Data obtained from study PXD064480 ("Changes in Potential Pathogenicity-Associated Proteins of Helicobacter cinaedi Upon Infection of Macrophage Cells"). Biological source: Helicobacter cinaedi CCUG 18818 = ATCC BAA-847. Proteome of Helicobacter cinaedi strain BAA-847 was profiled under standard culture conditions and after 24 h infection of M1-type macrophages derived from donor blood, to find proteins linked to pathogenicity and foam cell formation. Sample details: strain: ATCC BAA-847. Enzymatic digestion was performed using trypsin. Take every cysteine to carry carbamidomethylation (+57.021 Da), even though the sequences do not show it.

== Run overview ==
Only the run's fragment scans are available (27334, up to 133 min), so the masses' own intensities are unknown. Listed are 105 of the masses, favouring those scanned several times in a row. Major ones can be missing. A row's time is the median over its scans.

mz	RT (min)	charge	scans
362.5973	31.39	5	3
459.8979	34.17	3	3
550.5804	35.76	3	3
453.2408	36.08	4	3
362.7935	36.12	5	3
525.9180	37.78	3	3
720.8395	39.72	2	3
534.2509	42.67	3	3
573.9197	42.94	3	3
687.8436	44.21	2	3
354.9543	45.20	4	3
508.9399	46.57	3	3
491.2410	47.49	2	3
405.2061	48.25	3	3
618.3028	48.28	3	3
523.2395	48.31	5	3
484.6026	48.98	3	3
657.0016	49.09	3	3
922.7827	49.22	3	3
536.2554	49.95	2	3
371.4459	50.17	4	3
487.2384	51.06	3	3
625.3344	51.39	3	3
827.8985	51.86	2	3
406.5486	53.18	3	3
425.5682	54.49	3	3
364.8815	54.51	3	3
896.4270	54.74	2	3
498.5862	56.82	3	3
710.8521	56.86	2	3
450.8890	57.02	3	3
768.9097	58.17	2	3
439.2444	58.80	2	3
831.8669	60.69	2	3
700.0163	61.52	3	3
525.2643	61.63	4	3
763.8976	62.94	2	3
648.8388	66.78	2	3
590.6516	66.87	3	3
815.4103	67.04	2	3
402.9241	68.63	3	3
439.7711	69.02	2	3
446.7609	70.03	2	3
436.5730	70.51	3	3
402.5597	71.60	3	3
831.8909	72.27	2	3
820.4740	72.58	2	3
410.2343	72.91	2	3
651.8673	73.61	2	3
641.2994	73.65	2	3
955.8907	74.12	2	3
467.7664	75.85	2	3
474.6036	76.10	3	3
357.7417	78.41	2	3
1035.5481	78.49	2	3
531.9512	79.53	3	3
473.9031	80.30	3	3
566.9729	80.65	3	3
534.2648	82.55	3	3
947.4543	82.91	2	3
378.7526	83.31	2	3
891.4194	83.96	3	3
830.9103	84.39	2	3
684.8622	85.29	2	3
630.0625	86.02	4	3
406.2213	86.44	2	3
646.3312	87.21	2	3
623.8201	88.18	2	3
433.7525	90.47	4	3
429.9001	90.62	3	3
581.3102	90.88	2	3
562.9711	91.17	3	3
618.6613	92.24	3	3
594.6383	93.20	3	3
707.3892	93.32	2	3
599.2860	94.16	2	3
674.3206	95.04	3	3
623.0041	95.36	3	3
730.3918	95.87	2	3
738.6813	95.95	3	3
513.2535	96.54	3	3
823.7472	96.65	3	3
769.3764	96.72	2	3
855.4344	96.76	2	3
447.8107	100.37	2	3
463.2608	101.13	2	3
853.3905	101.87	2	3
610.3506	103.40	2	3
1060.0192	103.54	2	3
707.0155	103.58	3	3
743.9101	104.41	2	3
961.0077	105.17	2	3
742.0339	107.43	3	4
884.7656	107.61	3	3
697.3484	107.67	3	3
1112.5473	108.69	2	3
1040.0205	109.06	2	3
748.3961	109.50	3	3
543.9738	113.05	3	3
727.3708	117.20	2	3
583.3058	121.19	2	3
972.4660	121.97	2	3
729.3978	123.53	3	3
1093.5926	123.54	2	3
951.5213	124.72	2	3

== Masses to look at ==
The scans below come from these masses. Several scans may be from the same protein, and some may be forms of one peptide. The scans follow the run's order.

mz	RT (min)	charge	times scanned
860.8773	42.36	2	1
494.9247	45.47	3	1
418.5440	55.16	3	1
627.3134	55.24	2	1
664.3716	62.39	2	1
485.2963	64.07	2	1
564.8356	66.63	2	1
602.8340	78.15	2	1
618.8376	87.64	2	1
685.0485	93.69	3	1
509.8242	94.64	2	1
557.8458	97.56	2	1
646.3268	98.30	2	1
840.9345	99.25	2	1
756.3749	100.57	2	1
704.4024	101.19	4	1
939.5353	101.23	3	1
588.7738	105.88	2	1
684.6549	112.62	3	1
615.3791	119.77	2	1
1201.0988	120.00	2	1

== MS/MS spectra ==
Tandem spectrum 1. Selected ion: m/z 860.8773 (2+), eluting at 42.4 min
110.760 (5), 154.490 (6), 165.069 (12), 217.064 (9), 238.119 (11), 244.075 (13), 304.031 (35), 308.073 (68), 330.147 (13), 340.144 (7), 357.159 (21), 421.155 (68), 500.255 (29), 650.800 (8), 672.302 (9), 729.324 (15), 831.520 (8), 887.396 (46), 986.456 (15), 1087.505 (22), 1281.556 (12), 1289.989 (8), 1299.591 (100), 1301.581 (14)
ID: no peptide assigned

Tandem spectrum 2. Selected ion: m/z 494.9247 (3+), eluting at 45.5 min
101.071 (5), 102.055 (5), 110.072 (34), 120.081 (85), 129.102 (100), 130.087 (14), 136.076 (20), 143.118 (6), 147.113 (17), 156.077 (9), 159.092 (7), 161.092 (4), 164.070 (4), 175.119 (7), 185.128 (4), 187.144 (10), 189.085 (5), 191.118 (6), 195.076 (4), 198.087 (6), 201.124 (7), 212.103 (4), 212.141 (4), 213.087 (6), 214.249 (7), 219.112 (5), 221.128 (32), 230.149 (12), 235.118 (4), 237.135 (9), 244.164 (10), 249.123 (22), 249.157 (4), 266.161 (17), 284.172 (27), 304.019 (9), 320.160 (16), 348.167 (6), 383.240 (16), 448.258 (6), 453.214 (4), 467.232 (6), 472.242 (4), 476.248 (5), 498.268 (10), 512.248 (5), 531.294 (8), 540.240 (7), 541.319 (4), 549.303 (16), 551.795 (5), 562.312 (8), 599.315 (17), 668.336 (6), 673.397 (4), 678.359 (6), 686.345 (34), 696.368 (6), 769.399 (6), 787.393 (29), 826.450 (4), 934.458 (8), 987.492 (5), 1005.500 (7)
ID: TKTFAFTSTDVHK (confident)
Annotated peaks:
* 147.113 = y1 +K
* 284.172 = y2 +H
* 383.240 = y3 +V
* 498.268 = y4 +D
* 599.315 = y5 +T
* 686.345 = y6 +S
* 787.393 = y7 +T
* 934.458 = y8 +F
* 1005.500 = y9 +A
* 230.149 = b2 +TK
* 549.303 = b5 +TFA
* 696.368 = b6 +F
* 129.102 = y1-H2O
* 130.087 = y1-NH3
* 266.161 = y2-H2O
* 668.336 = y6-H2O
* 987.492 = y9-H2O
* 212.141 = b2-H2O
* 531.294 = b5-H2O
* 678.359 = b6-H2O
* 161.092 = internal TS-CO
* 189.085 = internal TS
* 191.118 = internal FA-CO
* 219.112 = internal FA
* 221.128 = internal TF-CO
* 237.135 = internal VH
* 249.123 = internal TF
* 320.160 = internal TFA
* 448.258 = internal KTFA
* 467.232 = internal TFAF
* 110.072 = imm(H)
* 120.081 = imm(F)

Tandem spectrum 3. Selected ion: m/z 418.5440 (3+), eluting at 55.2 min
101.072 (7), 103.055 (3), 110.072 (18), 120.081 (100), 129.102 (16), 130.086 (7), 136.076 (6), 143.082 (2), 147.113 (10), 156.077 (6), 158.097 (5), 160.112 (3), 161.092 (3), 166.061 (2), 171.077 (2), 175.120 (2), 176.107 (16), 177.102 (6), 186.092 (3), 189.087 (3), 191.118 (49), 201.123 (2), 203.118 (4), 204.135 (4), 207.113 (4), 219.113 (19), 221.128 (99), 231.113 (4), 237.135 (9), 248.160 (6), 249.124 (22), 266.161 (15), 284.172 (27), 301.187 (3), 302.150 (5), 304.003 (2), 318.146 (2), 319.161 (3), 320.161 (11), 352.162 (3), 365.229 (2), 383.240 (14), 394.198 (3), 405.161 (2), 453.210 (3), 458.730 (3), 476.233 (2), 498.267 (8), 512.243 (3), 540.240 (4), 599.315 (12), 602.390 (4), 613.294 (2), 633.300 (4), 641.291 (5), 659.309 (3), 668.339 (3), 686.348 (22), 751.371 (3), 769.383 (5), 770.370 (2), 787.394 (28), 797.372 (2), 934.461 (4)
Relative to scan 2, this peptide measures about 229.14 Da lighter. Shared peaks include that scan's y1, y2, y3, y4, y5, y6, y7 and y8. Moved by the same mass: scan 2's b5 to 320.161 (b3 here).
ID: TFAFTSTDVHK (confident)
Annotated peaks:
* 147.113 = y1 +K
* 284.172 = y2 +H
* 383.240 = y3 +V
* 498.267 = y4 +D
* 599.315 = y5 +T
* 686.348 = y6 +S
* 787.394 = y7 +T
* 394.198 = y7²⁺
* 934.461 = y8 +F
* 249.124 = b2 +TF
* 320.161 = b3 +A
* 129.102 = y1-H2O
* 130.086 = y1-NH3
* 266.161 = y2-H2O
* 365.229 = y3-H2O
* 668.339 = y6-H2O
* 769.383 = y7-H2O
* 770.370 = y7-NH3
* 458.730 = y8-H2O²⁺
* 231.113 = b2-H2O
* 302.150 = b3-H2O
* 221.128 = a2
* 161.092 = internal TS-CO
* 171.077 = internal TS-H2O
* 189.087 = internal TS
* 191.118 = internal FA-CO
* 219.113 = internal FA
* 237.135 = internal VH
* 352.162 = internal DVH
* 405.161 = internal TSTD
* 453.210 = internal TDVH
* 110.072 = imm(H)
* 120.081 = imm(F)

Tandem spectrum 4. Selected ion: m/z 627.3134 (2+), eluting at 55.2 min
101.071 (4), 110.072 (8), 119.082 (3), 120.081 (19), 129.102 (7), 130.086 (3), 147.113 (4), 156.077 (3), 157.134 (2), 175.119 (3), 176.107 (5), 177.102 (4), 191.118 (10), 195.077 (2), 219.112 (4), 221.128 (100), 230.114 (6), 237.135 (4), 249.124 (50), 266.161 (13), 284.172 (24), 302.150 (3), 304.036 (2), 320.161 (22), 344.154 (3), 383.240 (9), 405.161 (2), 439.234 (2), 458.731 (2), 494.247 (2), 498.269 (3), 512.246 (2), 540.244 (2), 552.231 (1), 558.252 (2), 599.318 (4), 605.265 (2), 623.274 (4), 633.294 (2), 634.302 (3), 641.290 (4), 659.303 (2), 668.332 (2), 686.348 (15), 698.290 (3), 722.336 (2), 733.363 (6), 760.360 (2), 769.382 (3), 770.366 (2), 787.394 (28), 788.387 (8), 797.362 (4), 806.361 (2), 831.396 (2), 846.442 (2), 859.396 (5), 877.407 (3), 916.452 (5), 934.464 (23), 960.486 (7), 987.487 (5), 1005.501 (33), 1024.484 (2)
Same neutral mass as scan 3, in a different charge state and at about the same time. The peaks in common include that scan's y1, y2, y3, y4, y5, y6, y7 and y8.
ID: TFAFTSTDVHK (confident)
Annotated peaks:
* 147.113 = y1 +K
* 284.172 = y2 +H
* 383.240 = y3 +V
* 498.269 = y4 +D
* 599.318 = y5 +T
* 686.348 = y6 +S
* 787.394 = y7 +T
* 934.464 = y8 +F
* 1005.501 = y9 +A
* 249.124 = b2 +TF
* 320.161 = b3 +A
* 129.102 = y1-H2O
* 130.086 = y1-NH3
* 266.161 = y2-H2O
* 668.332 = y6-H2O
* 769.382 = y7-H2O
* 770.366 = y7-NH3
* 916.452 = y8-H2O
* 458.731 = y8-H2O²⁺
* 987.487 = y9-H2O
* 494.247 = y9-H2O²⁺
* 302.150 = b3-H2O
* 221.128 = a2
* 191.118 = internal FA-CO
* 219.112 = internal FA
* 237.135 = internal VH
* 405.161 = internal TSTD
* 110.072 = imm(H)
* 120.081 = imm(F)
Likely co-fragmented peptide: TQNIVFNM(ox)DR, 2+, precursor 627.30. Ions: y1 175.119, b2 230.114, b3 344.154, y5 698.290, y6 797.362, y8 1024.484

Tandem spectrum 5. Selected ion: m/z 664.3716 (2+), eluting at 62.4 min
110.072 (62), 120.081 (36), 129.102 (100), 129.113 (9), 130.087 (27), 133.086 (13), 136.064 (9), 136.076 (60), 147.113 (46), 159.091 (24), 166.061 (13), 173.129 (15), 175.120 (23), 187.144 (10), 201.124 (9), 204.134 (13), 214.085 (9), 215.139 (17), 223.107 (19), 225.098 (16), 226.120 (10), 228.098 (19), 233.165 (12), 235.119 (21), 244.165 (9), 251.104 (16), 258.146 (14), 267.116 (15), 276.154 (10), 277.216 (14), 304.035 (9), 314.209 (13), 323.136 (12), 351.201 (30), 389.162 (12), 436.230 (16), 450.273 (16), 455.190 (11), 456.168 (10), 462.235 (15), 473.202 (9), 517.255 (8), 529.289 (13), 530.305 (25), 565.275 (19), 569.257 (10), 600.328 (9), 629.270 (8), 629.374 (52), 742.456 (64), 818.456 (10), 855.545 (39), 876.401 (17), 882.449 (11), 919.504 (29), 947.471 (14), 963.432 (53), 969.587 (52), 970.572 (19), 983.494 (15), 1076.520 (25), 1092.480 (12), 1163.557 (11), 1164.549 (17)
ID: DDKNLIVLNQR (confident)
Annotated peaks:
* 175.120 = y1 +R
* 530.305 = y4 +LNQ
* 629.374 = y5 +V
* 742.456 = y6 +I
* 855.545 = y7 +L
* 969.587 = y8 +N
* 473.202 = b4
* 455.190 = b4-H2O
* 456.168 = b4-NH3
* 569.257 = b5-NH3
* 129.113 = imm(R)

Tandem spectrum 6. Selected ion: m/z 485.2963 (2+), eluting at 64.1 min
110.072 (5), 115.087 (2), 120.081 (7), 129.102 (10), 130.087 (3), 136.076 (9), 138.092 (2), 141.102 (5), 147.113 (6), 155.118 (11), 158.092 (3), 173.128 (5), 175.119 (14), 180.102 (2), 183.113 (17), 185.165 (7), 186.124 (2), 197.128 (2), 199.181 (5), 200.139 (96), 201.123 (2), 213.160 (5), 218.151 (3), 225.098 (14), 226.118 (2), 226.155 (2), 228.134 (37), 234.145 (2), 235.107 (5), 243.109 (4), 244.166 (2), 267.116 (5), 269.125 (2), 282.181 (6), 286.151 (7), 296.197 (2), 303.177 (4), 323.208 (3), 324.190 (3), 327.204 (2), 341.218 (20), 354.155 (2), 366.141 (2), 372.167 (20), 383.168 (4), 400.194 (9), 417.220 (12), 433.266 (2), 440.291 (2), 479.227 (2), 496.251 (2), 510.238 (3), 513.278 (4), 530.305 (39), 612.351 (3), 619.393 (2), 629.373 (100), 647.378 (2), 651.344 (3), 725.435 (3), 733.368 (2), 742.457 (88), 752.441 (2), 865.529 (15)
Against scan 5, this peptide measures about 358.15 Da lighter. The peaks in common include that scan's y1, y4, y5 and y6.
ID: NLIVLNQR (confident)
Annotated peaks:
* 175.119 = y1 +R
* 303.177 = y2 +Q
* 417.220 = y3 +N
* 530.305 = y4 +L
* 629.373 = y5 +V
* 742.457 = y6 +I
* 228.134 = b2 +NL
* 341.218 = b3 +I
* 440.291 = b4 +V
* 158.092 = y1-NH3
* 286.151 = y2-NH3
* 400.194 = y3-NH3
* 513.278 = y4-NH3
* 612.351 = y5-NH3
* 725.435 = y6-NH3
* 323.208 = b3-H2O
* 324.190 = b3-NH3
* 200.139 = a2
* 185.165 = internal IV-CO
* 213.160 = internal IV
* 243.109 = internal NQ
* 327.204 = internal VLN

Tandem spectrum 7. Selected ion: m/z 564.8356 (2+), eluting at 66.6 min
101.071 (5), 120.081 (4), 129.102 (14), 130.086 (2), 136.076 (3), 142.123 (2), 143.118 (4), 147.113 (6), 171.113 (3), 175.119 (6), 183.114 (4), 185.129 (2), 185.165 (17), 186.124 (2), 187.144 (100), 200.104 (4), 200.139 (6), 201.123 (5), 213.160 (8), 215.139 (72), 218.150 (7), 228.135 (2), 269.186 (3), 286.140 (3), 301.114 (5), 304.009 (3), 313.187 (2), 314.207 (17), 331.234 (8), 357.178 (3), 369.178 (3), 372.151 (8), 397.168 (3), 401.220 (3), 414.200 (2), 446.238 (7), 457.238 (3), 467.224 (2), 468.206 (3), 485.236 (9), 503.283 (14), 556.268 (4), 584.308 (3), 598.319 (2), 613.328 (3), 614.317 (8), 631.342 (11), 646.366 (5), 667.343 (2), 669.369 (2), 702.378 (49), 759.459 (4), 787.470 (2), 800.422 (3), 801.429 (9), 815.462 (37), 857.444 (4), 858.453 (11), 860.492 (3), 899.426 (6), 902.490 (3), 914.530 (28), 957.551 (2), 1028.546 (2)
ID: TLVIAQGDIAK (confident)
Annotated peaks:
* 147.113 = y1 +K
* 218.150 = y2 +A
* 331.234 = y3 +I
* 503.283 = y5 +GD
* 631.342 = y6 +Q
* 702.378 = y7 +A
* 815.462 = y8 +I
* 914.530 = y9 +V
* 215.139 = b2 +TL
* 314.207 = b3 +V
* 129.102 = y1-H2O
* 130.086 = y1-NH3
* 200.139 = y2-H2O
* 201.123 = y2-NH3
* 613.328 = y6-H2O
* 614.317 = y6-NH3
* 187.144 = a2
* 185.129 = internal IA
* 185.165 = internal LV-CO
* 200.104 = internal AQ
* 213.160 = internal LV
* 286.140 = internal GDI
* 301.114 = internal QGD
* 313.187 = internal IAQ
* 357.178 = internal GDIA
* 372.151 = internal AQGD
* 414.200 = internal QGDI
* 101.071 = imm(Q)

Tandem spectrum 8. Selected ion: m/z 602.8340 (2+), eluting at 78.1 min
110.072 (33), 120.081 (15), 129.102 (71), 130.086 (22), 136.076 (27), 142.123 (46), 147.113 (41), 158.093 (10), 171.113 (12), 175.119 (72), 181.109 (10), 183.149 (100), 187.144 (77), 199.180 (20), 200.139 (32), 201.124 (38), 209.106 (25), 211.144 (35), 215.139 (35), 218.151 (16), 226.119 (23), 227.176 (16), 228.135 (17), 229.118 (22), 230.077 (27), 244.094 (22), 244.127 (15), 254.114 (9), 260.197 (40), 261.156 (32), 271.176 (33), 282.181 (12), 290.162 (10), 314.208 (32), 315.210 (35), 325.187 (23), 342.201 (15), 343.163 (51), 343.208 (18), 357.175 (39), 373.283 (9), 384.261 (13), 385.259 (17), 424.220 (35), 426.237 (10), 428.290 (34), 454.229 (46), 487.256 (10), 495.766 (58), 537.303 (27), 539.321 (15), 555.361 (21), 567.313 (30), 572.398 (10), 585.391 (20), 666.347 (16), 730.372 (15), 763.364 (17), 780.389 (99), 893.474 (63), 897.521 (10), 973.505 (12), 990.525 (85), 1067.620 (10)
ID: ITPLNELYNK (confident)
Annotated peaks:
* 147.113 = y1 +K
* 261.156 = y2 +N
* 424.220 = y3 +Y
* 537.303 = y4 +L
* 666.347 = y5 +E
* 780.389 = y6 +N
* 893.474 = y7 +L
* 990.525 = y8 +P
* 495.766 = y8²⁺
* 215.139 = b2 +IT
* 539.321 = b5 +PLN
* 129.102 = y1-H2O
* 130.086 = y1-NH3
* 244.127 = y2-NH3
* 763.364 = y6-NH3
* 973.505 = y8-NH3
* 487.256 = y8-NH3²⁺
* 187.144 = a2
* 325.187 = internal PLN
* 357.175 = internal LNE
* 426.237 = internal TPLN
* 454.229 = internal PLNE
* 567.313 = internal PLNEL
* 730.372 = internal PLNELY
* 136.076 = imm(Y)

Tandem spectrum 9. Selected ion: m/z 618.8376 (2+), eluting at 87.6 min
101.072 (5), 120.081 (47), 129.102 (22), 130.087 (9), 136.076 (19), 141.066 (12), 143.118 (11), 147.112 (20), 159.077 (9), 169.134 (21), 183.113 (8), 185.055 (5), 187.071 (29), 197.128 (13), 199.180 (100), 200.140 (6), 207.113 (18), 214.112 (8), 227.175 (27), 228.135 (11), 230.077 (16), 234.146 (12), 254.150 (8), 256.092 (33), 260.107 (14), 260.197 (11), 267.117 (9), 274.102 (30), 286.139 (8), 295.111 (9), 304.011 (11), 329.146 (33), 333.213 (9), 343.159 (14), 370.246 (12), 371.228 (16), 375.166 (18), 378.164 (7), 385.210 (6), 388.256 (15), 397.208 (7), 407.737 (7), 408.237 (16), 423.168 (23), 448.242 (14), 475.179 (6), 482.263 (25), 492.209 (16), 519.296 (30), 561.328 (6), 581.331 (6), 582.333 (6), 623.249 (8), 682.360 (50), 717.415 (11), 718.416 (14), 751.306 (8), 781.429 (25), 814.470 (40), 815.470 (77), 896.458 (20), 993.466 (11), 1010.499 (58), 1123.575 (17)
ID: ILNDVYMQIK (confident)
Annotated peaks:
* 147.112 = y1 +K
* 260.197 = y2 +I
* 388.256 = y3 +Q
* 519.296 = y4 +M
* 682.360 = y5 +Y
* 781.429 = y6 +V
* 896.458 = y7 +D
* 1010.499 = y8 +N
* 1123.575 = y9 +L
* 227.175 = b2 +IL
* 129.102 = y1-H2O
* 130.087 = y1-NH3
* 370.246 = y3-H2O
* 371.228 = y3-NH3
* 993.466 = y8-NH3
* 199.180 = a2
* 329.146 = internal NDV
* 343.159 = internal LND
* 378.164 = internal DVY
* 423.168 = internal YMQ
* 492.209 = internal NDVY
* 101.072 = imm(Q)
* 136.076 = imm(Y)
Likely co-fragmented peptide: ADSFPVGLDVSK, 2+, precursor 617.82. Ions: b2 187.071, y2 234.146, b3 274.102, y3 333.213, y4 448.242, y5 561.328, y7 717.415, y8 814.470

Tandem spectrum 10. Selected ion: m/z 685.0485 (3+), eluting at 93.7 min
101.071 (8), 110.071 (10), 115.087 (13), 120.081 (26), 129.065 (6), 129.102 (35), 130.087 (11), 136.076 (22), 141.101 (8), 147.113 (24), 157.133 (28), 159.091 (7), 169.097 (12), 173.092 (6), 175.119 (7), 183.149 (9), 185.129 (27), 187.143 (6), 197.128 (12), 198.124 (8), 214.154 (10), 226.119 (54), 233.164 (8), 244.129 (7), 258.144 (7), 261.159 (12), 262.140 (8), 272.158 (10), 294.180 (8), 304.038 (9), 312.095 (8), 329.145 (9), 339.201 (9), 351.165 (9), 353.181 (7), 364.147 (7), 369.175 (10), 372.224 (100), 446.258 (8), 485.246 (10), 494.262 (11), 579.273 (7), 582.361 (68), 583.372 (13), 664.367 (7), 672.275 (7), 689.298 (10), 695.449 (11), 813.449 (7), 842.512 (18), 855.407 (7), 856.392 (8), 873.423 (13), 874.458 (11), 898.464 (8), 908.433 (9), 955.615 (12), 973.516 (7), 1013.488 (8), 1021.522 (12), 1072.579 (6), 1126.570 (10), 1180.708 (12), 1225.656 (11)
ID: IASMNNKNPQIFIPLPQK (confident)
Annotated peaks:
* 147.113 = y1 +K
* 372.224 = y3 +PQ
* 582.361 = y5 +PL
* 695.449 = y6 +I
* 842.512 = y7 +F
* 1180.708 = y10 +PQI
* 185.129 = b2 +IA
* 272.158 = b3 +S
* 873.423 = b8
* 129.102 = y1-H2O
* 130.087 = y1-NH3
* 258.144 = y2-NH3
* 855.407 = b8-H2O
* 856.392 = b8-NH3
* 157.133 = a2
* 198.124 = internal PQ-CO
* 226.119 = internal PQ
* 233.164 = internal IF-CO
* 261.159 = internal IF
* 339.201 = internal PQI
* 101.071 = imm(Q)
* 120.081 = imm(F)

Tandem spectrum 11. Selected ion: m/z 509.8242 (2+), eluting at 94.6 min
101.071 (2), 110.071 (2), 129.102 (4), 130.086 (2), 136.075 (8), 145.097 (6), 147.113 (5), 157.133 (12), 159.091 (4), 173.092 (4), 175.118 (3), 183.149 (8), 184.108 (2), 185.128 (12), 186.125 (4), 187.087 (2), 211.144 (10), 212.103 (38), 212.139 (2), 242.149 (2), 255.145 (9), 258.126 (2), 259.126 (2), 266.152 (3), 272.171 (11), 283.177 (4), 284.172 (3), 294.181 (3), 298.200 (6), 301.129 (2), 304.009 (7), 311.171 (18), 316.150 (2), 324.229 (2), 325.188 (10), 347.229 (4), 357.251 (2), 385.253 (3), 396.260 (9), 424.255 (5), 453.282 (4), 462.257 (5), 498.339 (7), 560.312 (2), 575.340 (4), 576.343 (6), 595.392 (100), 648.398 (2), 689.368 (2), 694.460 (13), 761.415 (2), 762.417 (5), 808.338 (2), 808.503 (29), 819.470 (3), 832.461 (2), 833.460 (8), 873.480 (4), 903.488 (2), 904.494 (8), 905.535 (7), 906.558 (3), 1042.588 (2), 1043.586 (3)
ID: LPNVPLIPR (confident)
Annotated peaks:
* 175.118 = y1 +R
* 272.171 = y2 +P
* 385.253 = y3 +I
* 498.339 = y4 +L
* 595.392 = y5 +P
* 298.200 = y5²⁺
* 694.460 = y6 +V
* 808.503 = y7 +N
* 453.282 = y8²⁺ +P
* 211.144 = b2 +LP
* 325.188 = b3 +N
* 424.255 = b4 +V
* 255.145 = y2-NH3
* 183.149 = a2
* 396.260 = a4
* 184.108 = internal PN-CO
* 212.103 = internal PN
* 311.171 = internal PNV
* 324.229 = internal PLI
Likely co-fragmented peptide: IAAWIDSLK, 2+, precursor 508.79. Ions: y1 147.113, b2 185.128, y3 347.229, y4 462.257, y5 575.340, y6 761.415, y7 832.461, y8 903.488

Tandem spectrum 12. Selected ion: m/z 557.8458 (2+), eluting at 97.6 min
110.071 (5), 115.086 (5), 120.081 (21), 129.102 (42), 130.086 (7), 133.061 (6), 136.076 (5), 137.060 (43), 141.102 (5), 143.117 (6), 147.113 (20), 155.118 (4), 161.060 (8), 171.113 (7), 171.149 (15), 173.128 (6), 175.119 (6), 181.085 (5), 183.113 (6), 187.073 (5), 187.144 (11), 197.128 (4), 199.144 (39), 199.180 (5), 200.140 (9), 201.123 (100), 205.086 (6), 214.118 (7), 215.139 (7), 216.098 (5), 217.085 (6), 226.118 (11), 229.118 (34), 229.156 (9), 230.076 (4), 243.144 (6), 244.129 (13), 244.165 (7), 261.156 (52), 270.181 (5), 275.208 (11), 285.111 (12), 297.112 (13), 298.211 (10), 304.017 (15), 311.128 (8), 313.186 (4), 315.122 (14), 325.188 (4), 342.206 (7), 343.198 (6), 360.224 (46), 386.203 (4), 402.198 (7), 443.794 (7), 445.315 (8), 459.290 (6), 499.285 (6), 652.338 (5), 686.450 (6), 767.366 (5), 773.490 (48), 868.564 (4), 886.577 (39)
ID: unknown

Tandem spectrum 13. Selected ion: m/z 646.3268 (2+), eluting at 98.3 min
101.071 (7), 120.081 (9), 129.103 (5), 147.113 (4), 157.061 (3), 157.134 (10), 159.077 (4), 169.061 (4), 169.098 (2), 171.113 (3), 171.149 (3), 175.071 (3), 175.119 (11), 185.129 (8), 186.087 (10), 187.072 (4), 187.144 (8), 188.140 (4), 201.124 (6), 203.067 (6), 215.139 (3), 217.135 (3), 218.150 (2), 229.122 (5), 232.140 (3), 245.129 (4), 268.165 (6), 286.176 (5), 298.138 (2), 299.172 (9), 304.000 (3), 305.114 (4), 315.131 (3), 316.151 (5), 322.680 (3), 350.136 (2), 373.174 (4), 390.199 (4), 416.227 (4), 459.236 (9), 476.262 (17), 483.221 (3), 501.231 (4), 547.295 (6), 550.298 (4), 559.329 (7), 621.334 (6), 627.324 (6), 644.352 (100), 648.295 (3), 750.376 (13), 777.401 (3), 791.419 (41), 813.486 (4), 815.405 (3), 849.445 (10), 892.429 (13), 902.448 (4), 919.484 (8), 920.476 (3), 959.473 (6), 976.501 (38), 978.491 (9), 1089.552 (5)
ID: SDIGQFPAPFGR (confident)
Annotated peaks:
* 175.119 = y1 +R
* 232.140 = y2 +G
* 476.262 = y4 +PF
* 547.295 = y5 +A
* 644.352 = y6 +P
* 322.680 = y6²⁺
* 791.419 = y7 +F
* 919.484 = y8 +Q
* 976.501 = y9 +G
* 203.067 = b2 +SD
* 316.151 = b3 +I
* 373.174 = b4 +G
* 501.231 = b5 +Q
* 648.295 = b6 +F
* 459.236 = y4-NH3
* 627.324 = y6-NH3
* 902.448 = y8-NH3
* 959.473 = y9-NH3
* 298.138 = b3-H2O
* 483.221 = b5-H2O
* 175.071 = a2
* 169.098 = internal PA
* 171.113 = internal IG
* 186.087 = internal GQ
* 217.135 = internal FP-CO
* 245.129 = internal FP
* 299.172 = internal IGQ
* 101.071 = imm(Q)
* 120.081 = imm(F)
Likely co-fragmented peptide: DAQEVEAFLDR, 2+, precursor 646.81. Ions: b2 187.072, b3 315.131, y4 550.298, y5 621.334, y6 750.376, y7 849.445, y8 978.491

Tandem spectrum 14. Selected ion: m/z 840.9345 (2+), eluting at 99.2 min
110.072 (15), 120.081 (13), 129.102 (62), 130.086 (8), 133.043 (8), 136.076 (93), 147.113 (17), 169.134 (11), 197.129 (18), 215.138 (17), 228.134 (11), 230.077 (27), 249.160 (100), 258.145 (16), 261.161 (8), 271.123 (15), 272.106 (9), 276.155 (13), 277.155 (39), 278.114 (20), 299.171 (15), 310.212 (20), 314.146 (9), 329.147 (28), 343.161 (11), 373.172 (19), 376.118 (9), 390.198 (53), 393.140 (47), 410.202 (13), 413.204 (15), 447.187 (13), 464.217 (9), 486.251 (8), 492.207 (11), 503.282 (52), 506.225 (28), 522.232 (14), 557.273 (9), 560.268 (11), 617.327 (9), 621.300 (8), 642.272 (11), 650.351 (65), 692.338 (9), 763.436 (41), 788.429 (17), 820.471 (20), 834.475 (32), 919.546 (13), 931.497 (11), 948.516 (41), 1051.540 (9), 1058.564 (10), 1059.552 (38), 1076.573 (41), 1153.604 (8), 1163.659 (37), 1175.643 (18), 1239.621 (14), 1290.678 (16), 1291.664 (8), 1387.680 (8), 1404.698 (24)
ID: IYNDVQNALFLNEK (confident)
Annotated peaks:
* 147.113 = y1 +K
* 276.155 = y2 +E
* 390.198 = y3 +N
* 503.282 = y4 +L
* 650.351 = y5 +F
* 763.436 = y6 +L
* 834.475 = y7 +A
* 948.516 = y8 +N
* 1076.573 = y9 +Q
* 1175.643 = y10 +V
* 1290.678 = y11 +D
* 277.155 = b2 +IY
* 506.225 = b4 +ND
* 1291.664 = b11
* 129.102 = y1-H2O
* 130.086 = y1-NH3
* 258.145 = y2-H2O
* 373.172 = y3-NH3
* 486.251 = y4-NH3
* 931.497 = y8-NH3
* 1058.564 = y9-H2O
* 1059.552 = y9-NH3
* 249.160 = a2
* 228.134 = internal VQ
* 230.077 = internal ND
* 261.161 = internal LF
* 278.114 = internal YN
* 299.171 = internal NAL
* 314.146 = internal QNA
* 329.147 = internal NDV
* 343.161 = internal DVQ
* 393.140 = internal YND
* 492.207 = internal YNDV
* 120.081 = imm(F)
* 136.076 = imm(Y)

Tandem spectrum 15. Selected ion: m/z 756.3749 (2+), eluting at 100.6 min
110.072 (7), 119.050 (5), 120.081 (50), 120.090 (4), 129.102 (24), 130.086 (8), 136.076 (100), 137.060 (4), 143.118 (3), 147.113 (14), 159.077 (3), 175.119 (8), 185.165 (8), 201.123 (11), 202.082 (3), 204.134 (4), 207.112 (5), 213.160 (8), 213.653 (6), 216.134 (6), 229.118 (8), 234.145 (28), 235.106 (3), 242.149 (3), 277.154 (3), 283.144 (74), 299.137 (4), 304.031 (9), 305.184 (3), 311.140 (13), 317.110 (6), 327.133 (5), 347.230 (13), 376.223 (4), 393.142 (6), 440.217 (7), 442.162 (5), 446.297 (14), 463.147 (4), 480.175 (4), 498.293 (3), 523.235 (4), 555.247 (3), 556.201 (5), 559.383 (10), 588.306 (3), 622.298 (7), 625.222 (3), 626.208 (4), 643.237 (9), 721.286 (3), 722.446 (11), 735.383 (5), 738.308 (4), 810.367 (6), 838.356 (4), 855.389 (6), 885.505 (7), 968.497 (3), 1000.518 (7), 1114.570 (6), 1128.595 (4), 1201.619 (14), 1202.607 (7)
ID: YFSNDYYIVISK (confident)
Annotated peaks:
* 147.113 = y1 +K
* 234.145 = y2 +S
* 347.230 = y3 +I
* 446.297 = y4 +V
* 559.383 = y5 +I
* 722.446 = y6 +Y
* 885.505 = y7 +Y
* 1114.570 = y9 +ND
* 1201.619 = y10 +S
* 311.140 = b2 +YF
* 129.102 = y1-H2O
* 130.086 = y1-NH3
* 216.134 = y2-H2O
* 283.144 = a2
* 185.165 = internal IV-CO
* 201.123 = internal IS
* 202.082 = internal SN
* 207.112 = internal FS-CO
* 213.160 = internal IV
* 235.106 = internal FS
* 277.154 = internal YI
* 299.137 = internal YY-CO
* 317.110 = internal SND
* 327.133 = internal YY
* 376.223 = internal YIV
* 393.142 = internal NDY
* 440.217 = internal YYI
* 442.162 = internal DYY
* 480.175 = internal SNDY
* 555.247 = internal DYYI
* 556.201 = internal NDYY
* 120.081 = imm(F)
* 136.076 = imm(Y)

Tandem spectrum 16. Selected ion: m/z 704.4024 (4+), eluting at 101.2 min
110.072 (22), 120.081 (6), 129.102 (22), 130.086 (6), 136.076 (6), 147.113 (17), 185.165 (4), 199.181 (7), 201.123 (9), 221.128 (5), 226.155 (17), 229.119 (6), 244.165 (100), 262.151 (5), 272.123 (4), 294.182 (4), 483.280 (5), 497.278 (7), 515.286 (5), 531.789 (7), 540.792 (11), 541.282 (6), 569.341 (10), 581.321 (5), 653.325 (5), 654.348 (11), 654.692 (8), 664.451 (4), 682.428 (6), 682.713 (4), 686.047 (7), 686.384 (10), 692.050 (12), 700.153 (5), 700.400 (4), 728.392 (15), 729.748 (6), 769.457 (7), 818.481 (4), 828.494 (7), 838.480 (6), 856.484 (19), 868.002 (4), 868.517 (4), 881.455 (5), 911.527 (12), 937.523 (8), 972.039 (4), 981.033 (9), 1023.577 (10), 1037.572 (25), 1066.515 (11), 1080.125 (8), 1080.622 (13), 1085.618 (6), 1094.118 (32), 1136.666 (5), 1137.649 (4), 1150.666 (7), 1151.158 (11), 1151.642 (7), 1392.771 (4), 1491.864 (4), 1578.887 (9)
ID: RGELLLSSHSVVIRPNDSLLIVGDPK (confident)
Annotated peaks:
* 147.113 = y1 +K
* 244.165 = y2 +P
* 515.286 = y5 +VGD
* 818.481 = y15²⁺
* 868.002 = y16²⁺ +V
* 911.527 = y17²⁺ +S
* 1023.577 = y19²⁺ +SH
* 682.713 = y19³⁺
* 569.341 = b5
* 682.428 = b6 +L
* 769.457 = b7 +S
* 856.484 = b8 +S
* 497.278 = b9²⁺ +H
* 540.792 = b10²⁺ +S
* 937.523 = b17²⁺
* 981.033 = b18²⁺ +S
* 654.348 = b18³⁺
* 1037.572 = b19²⁺ +L
* 692.050 = b19³⁺
* 1094.118 = b20²⁺ +L
* 729.748 = b20³⁺
* 1150.666 = b21²⁺ +I
* 129.102 = y1-H2O
* 130.086 = y1-NH3
* 226.155 = y2-H2O
* 838.480 = b8-H2O
* 531.789 = b10-H2O²⁺
* 581.321 = b11-H2O²⁺
* 972.039 = b18-H2O²⁺
* 1085.618 = b20-NH3²⁺
* 828.494 = a8
* 700.153 = parent-NH3⁴⁺
* 201.123 = internal LS
* 272.123 = internal VGD
* 110.072 = imm(H)
* 700.400 = parent-NH3⁴⁺ isotope
* 1151.158 = b21²⁺ isotope

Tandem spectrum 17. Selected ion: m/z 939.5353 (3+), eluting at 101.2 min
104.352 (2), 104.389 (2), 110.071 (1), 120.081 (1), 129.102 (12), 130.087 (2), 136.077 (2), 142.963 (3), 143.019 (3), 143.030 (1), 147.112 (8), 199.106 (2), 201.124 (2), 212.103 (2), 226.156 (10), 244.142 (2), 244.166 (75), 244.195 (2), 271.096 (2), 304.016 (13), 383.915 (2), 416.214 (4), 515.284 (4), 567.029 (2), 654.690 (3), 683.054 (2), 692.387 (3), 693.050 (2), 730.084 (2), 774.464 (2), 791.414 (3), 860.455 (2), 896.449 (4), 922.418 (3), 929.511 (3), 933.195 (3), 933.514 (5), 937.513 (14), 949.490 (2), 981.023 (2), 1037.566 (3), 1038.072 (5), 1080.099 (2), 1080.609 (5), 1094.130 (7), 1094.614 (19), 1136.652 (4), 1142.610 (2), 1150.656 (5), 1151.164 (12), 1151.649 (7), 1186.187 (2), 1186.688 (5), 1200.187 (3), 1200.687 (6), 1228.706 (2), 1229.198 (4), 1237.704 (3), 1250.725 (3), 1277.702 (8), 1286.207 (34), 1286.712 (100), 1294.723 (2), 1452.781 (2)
ID: RGELLLSSHSVVIRPNDSLLIVGDPK selected as M+2 (probable)
Annotated peaks:
* 147.112 = y1 +K
* 244.166 = y2 +P
* 416.214 = y4 +GD
* 515.284 = y5 +V
* 774.464 = b14²⁺
* 937.513 = b17²⁺ +PND
* 981.023 = b18²⁺ +S
* 1037.566 = b19²⁺ +L
* 1094.130 = b20²⁺ +L
* 1150.656 = b21²⁺ +I
* 1200.187 = b22²⁺ +V
* 1228.706 = b23²⁺ +G
* 1286.207 = b24²⁺ +D
* 129.102 = y1-H2O
* 130.087 = y1-NH3
* 226.156 = y2-H2O
* 1277.702 = b24-NH3²⁺
* 933.195 = parent-NH3³⁺
* 110.071 = imm(H)
* 1038.072 = b19²⁺ isotope
* 1151.164 = b21²⁺ isotope
* 1200.687 = b22²⁺ isotope
* 1229.198 = b23²⁺ isotope
* 1286.712 = b24²⁺ isotope

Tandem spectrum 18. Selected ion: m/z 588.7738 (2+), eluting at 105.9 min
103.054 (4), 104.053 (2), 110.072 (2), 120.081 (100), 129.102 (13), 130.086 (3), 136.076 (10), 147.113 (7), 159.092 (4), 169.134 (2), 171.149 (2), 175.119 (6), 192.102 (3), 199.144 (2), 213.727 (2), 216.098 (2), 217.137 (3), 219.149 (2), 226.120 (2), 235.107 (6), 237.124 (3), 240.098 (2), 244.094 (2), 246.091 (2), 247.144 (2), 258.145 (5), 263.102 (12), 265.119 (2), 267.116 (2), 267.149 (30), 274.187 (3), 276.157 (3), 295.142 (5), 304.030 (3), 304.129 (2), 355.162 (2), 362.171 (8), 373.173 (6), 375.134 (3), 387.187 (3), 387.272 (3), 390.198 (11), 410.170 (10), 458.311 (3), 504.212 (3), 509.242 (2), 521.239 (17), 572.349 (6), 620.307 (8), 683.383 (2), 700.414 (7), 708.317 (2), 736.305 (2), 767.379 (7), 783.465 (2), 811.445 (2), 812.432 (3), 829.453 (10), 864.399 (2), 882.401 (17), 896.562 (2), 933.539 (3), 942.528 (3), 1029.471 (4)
ID: FFDFVMNEK (confident)
Annotated peaks:
* 147.113 = y1 +K
* 276.157 = y2 +E
* 390.198 = y3 +N
* 521.239 = y4 +M
* 620.307 = y5 +V
* 767.379 = y6 +F
* 882.401 = y7 +D
* 1029.471 = y8 +F
* 295.142 = b2 +FF
* 410.170 = b3 +D
* 129.102 = y1-H2O
* 130.086 = y1-NH3
* 258.145 = y2-H2O
* 373.173 = y3-NH3
* 504.212 = y4-NH3
* 864.399 = y7-H2O
* 267.149 = a2
* 216.098 = internal NE-CO
* 219.149 = internal FV-CO
* 235.107 = internal FD-CO
* 244.094 = internal NE
* 246.091 = internal MN
* 247.144 = internal FV
* 263.102 = internal FD
* 362.171 = internal DFV
* 375.134 = internal MNE
* 509.242 = internal FDFV
* 104.053 = imm(M)
* 120.081 = imm(F)

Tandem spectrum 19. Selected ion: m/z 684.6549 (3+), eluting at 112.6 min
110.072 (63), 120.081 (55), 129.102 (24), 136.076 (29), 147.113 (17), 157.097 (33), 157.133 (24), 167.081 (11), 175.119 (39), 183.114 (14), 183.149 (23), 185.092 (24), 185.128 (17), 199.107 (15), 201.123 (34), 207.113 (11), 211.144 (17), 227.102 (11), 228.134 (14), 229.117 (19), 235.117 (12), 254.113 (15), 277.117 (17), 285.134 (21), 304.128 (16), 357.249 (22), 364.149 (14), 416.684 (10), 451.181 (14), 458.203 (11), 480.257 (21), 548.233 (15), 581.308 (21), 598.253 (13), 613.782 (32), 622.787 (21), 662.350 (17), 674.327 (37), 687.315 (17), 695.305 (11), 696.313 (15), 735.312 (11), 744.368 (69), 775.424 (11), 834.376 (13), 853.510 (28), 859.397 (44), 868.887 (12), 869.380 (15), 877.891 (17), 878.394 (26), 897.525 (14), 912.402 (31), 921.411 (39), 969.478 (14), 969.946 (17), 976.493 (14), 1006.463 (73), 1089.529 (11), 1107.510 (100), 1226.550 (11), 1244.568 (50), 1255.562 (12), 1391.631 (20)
ID: IPSSFEFHTFDYTSAFR (confident)
Annotated peaks:
* 175.119 = y1 +R
* 480.257 = y4 +SAF
* 581.308 = y5 +T
* 744.368 = y6 +Y
* 859.397 = y7 +D
* 1006.463 = y8 +F
* 1107.510 = y9 +T
* 1244.568 = y10 +H
* 622.787 = y10²⁺
* 1391.631 = y11 +F
* 696.313 = y11²⁺
* 834.376 = y13²⁺ +FE
* 877.891 = y14²⁺ +S
* 921.411 = y15²⁺ +S
* 969.946 = y16²⁺ +P
* 211.144 = b2 +IP
* 1226.550 = y10-H2O
* 613.782 = y10-H2O²⁺
* 687.315 = y11-H2O²⁺
* 868.887 = y14-H2O²⁺
* 869.380 = y14-NH3²⁺
* 912.402 = y15-H2O²⁺
* 183.149 = a2
* 157.097 = internal PS-CO
* 167.081 = internal PS-H2O
* 185.092 = internal PS
* 277.117 = internal FE
* 285.134 = internal FH
* 364.149 = internal SFE
* 451.181 = internal SSFE
* 548.233 = internal PSSFE
* 695.305 = internal PSSFEF
* 110.072 = imm(H)
* 120.081 = imm(F)
* 136.076 = imm(Y)
* 878.394 = y14²⁺ isotope

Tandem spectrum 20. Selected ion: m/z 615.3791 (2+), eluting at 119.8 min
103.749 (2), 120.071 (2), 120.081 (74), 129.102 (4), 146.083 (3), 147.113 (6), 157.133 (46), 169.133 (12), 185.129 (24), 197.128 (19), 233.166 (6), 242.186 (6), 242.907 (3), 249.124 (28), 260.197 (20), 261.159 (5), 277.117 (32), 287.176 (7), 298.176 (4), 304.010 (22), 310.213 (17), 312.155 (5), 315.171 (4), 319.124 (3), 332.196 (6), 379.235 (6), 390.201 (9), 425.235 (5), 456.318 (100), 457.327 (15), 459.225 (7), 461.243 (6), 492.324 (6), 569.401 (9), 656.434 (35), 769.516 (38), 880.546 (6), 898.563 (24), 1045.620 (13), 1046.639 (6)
ID: ALFELSIPVLK (confident)
Annotated peaks:
* 147.113 = y1 +K
* 260.197 = y2 +L
* 456.318 = y4 +PV
* 569.401 = y5 +I
* 656.434 = y6 +S
* 769.516 = y7 +L
* 898.563 = y8 +E
* 1045.620 = y9 +F
* 185.129 = b2 +AL
* 332.196 = b3 +F
* 461.243 = b4 +E
* 129.102 = y1-H2O
* 242.186 = y2-H2O
* 880.546 = y8-H2O
* 157.133 = a2
* 169.133 = internal PV-CO
* 197.128 = internal PV
* 233.166 = internal LF-CO
* 249.124 = internal FE-CO
* 261.159 = internal LF
* 277.117 = internal FE
* 298.176 = internal SIP
* 310.213 = internal IPV
* 390.201 = internal LFE
* 120.081 = imm(F)

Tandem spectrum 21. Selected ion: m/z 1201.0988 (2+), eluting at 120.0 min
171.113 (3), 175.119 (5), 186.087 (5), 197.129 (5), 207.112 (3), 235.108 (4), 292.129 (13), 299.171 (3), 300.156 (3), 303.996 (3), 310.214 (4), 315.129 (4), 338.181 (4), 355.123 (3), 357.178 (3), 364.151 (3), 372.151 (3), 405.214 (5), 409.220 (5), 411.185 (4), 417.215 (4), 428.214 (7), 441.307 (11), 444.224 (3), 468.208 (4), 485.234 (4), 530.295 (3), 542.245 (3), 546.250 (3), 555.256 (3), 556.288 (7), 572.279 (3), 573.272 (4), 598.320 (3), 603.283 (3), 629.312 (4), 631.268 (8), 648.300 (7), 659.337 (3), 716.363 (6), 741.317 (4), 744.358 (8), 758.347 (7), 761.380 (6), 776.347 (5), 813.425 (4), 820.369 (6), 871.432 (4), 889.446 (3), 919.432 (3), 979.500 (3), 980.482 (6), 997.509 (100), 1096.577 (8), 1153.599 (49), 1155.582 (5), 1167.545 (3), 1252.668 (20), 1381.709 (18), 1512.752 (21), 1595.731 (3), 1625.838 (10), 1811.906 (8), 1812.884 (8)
ID: SFGLGQGEIMEVGVPSGSIFAYR (confident)
Annotated peaks:
* 175.119 = y1 +R
* 338.181 = y2 +Y
* 409.220 = y3 +A
* 556.288 = y4 +F
* 813.425 = y7 +GSI
* 997.509 = y9 +PS
* 1096.577 = y10 +V
* 1153.599 = y11 +G
* 1252.668 = y12 +V
* 1381.709 = y13 +E
* 1512.752 = y14 +M
* 1625.838 = y15 +I
* 1811.906 = y17 +GE
* 235.108 = b2 +SF
* 292.129 = b3 +G
* 405.214 = b4 +L
* 889.446 = b9
* 979.500 = y9-H2O
* 980.482 = y9-NH3
* 444.224 = b5-H2O
* 572.279 = b6-H2O
* 573.272 = b6-NH3
* 758.347 = b8-H2O
* 871.432 = b9-H2O
* 207.112 = a2
* 171.113 = internal GL
* 186.087 = internal GQ
* 197.129 = internal VP
* 299.171 = internal LGQ
* 300.156 = internal GEI
* 315.129 = internal QGE
* 372.151 = internal GQGE
* 428.214 = internal QGEI

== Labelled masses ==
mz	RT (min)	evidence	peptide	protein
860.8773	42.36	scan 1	unknown	-
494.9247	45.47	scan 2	TKTFAFTSTDVHK	TrkA C-terminal domain protein (A0AAI8MP63)
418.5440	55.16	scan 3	TFAFTSTDVHK	TrkA C-terminal domain protein (A0AAI8MP63)
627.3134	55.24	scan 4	TFAFTSTDVHK	TrkA C-terminal domain protein (A0AAI8MP63)
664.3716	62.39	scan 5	DDKNLIVLNQR	TrkA C-terminal domain protein (A0AAI8MP63)
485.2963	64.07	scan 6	NLIVLNQR	TrkA C-terminal domain protein (A0AAI8MP63)
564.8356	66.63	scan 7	TLVIAQGDIAK	TrkA C-terminal domain protein (A0AAI8MP63)
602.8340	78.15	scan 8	ITPLNELYNK	Uncharacterized protein (A0AAI8MLA9)
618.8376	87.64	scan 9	ILNDVYMQIK	TrkA C-terminal domain protein (A0AAI8MP63)
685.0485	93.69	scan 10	IASMNNKNPQIFIPLPQK	TrkA C-terminal domain protein (A0AAI8MP63)
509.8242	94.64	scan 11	LPNVPLIPR	TrkA C-terminal domain protein (A0AAI8MP63)
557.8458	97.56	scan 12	unknown	-
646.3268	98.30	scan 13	SDIGQFPAPFGR	TrkA C-terminal domain protein (A0AAI8MP63)
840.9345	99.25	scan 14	IYNDVQNALFLNEK	TrkA C-terminal domain protein (A0AAI8MP63)
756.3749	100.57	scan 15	YFSNDYYIVISK	TrkA C-terminal domain protein (A0AAI8MP63)
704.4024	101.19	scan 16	RGELLLSSHSVVIRPNDSLLIVGDPK	TrkA C-terminal domain protein (A0AAI8MP63)
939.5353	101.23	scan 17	RGELLLSSHSVVIRPNDSLLIVGDPK selected as M+2	TrkA C-terminal domain protein (A0AAI8MP63)
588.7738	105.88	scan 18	FFDFVMNEK	Uncharacterized protein (A0AAI8MLA9)
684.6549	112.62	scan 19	IPSSFEFHTFDYTSAFR	TrkA C-terminal domain protein (A0AAI8MP63)
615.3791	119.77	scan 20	ALFELSIPVLK	TrkA C-terminal domain protein (A0AAI8MP63)
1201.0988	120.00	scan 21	SFGLGQGEIMEVGVPSGSIFAYR	TrkA C-terminal domain protein (A0AAI8MP63)

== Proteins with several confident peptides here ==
- Scans 2, 3, 4, 5, 6, 7, 9, 10, 11, 13, 14, 15, 16, 17, 19, 20 and 21: 15 peptides of TrkA C-terminal domain protein (HCBAA847_1986, A0AAI8MP63). These scans cover residues 4-14, 24-35, 44-60, 113-123, 134-165, 183-230, 246-259, 330-340 and 445-475 of its 478 residues.
- Scans 8 and 18: 2 peptides of Uncharacterized protein (HCBAA847_0543, A0AAI8MLA9). These scans cover residues 68-76 and 159-168 of its 181 residues.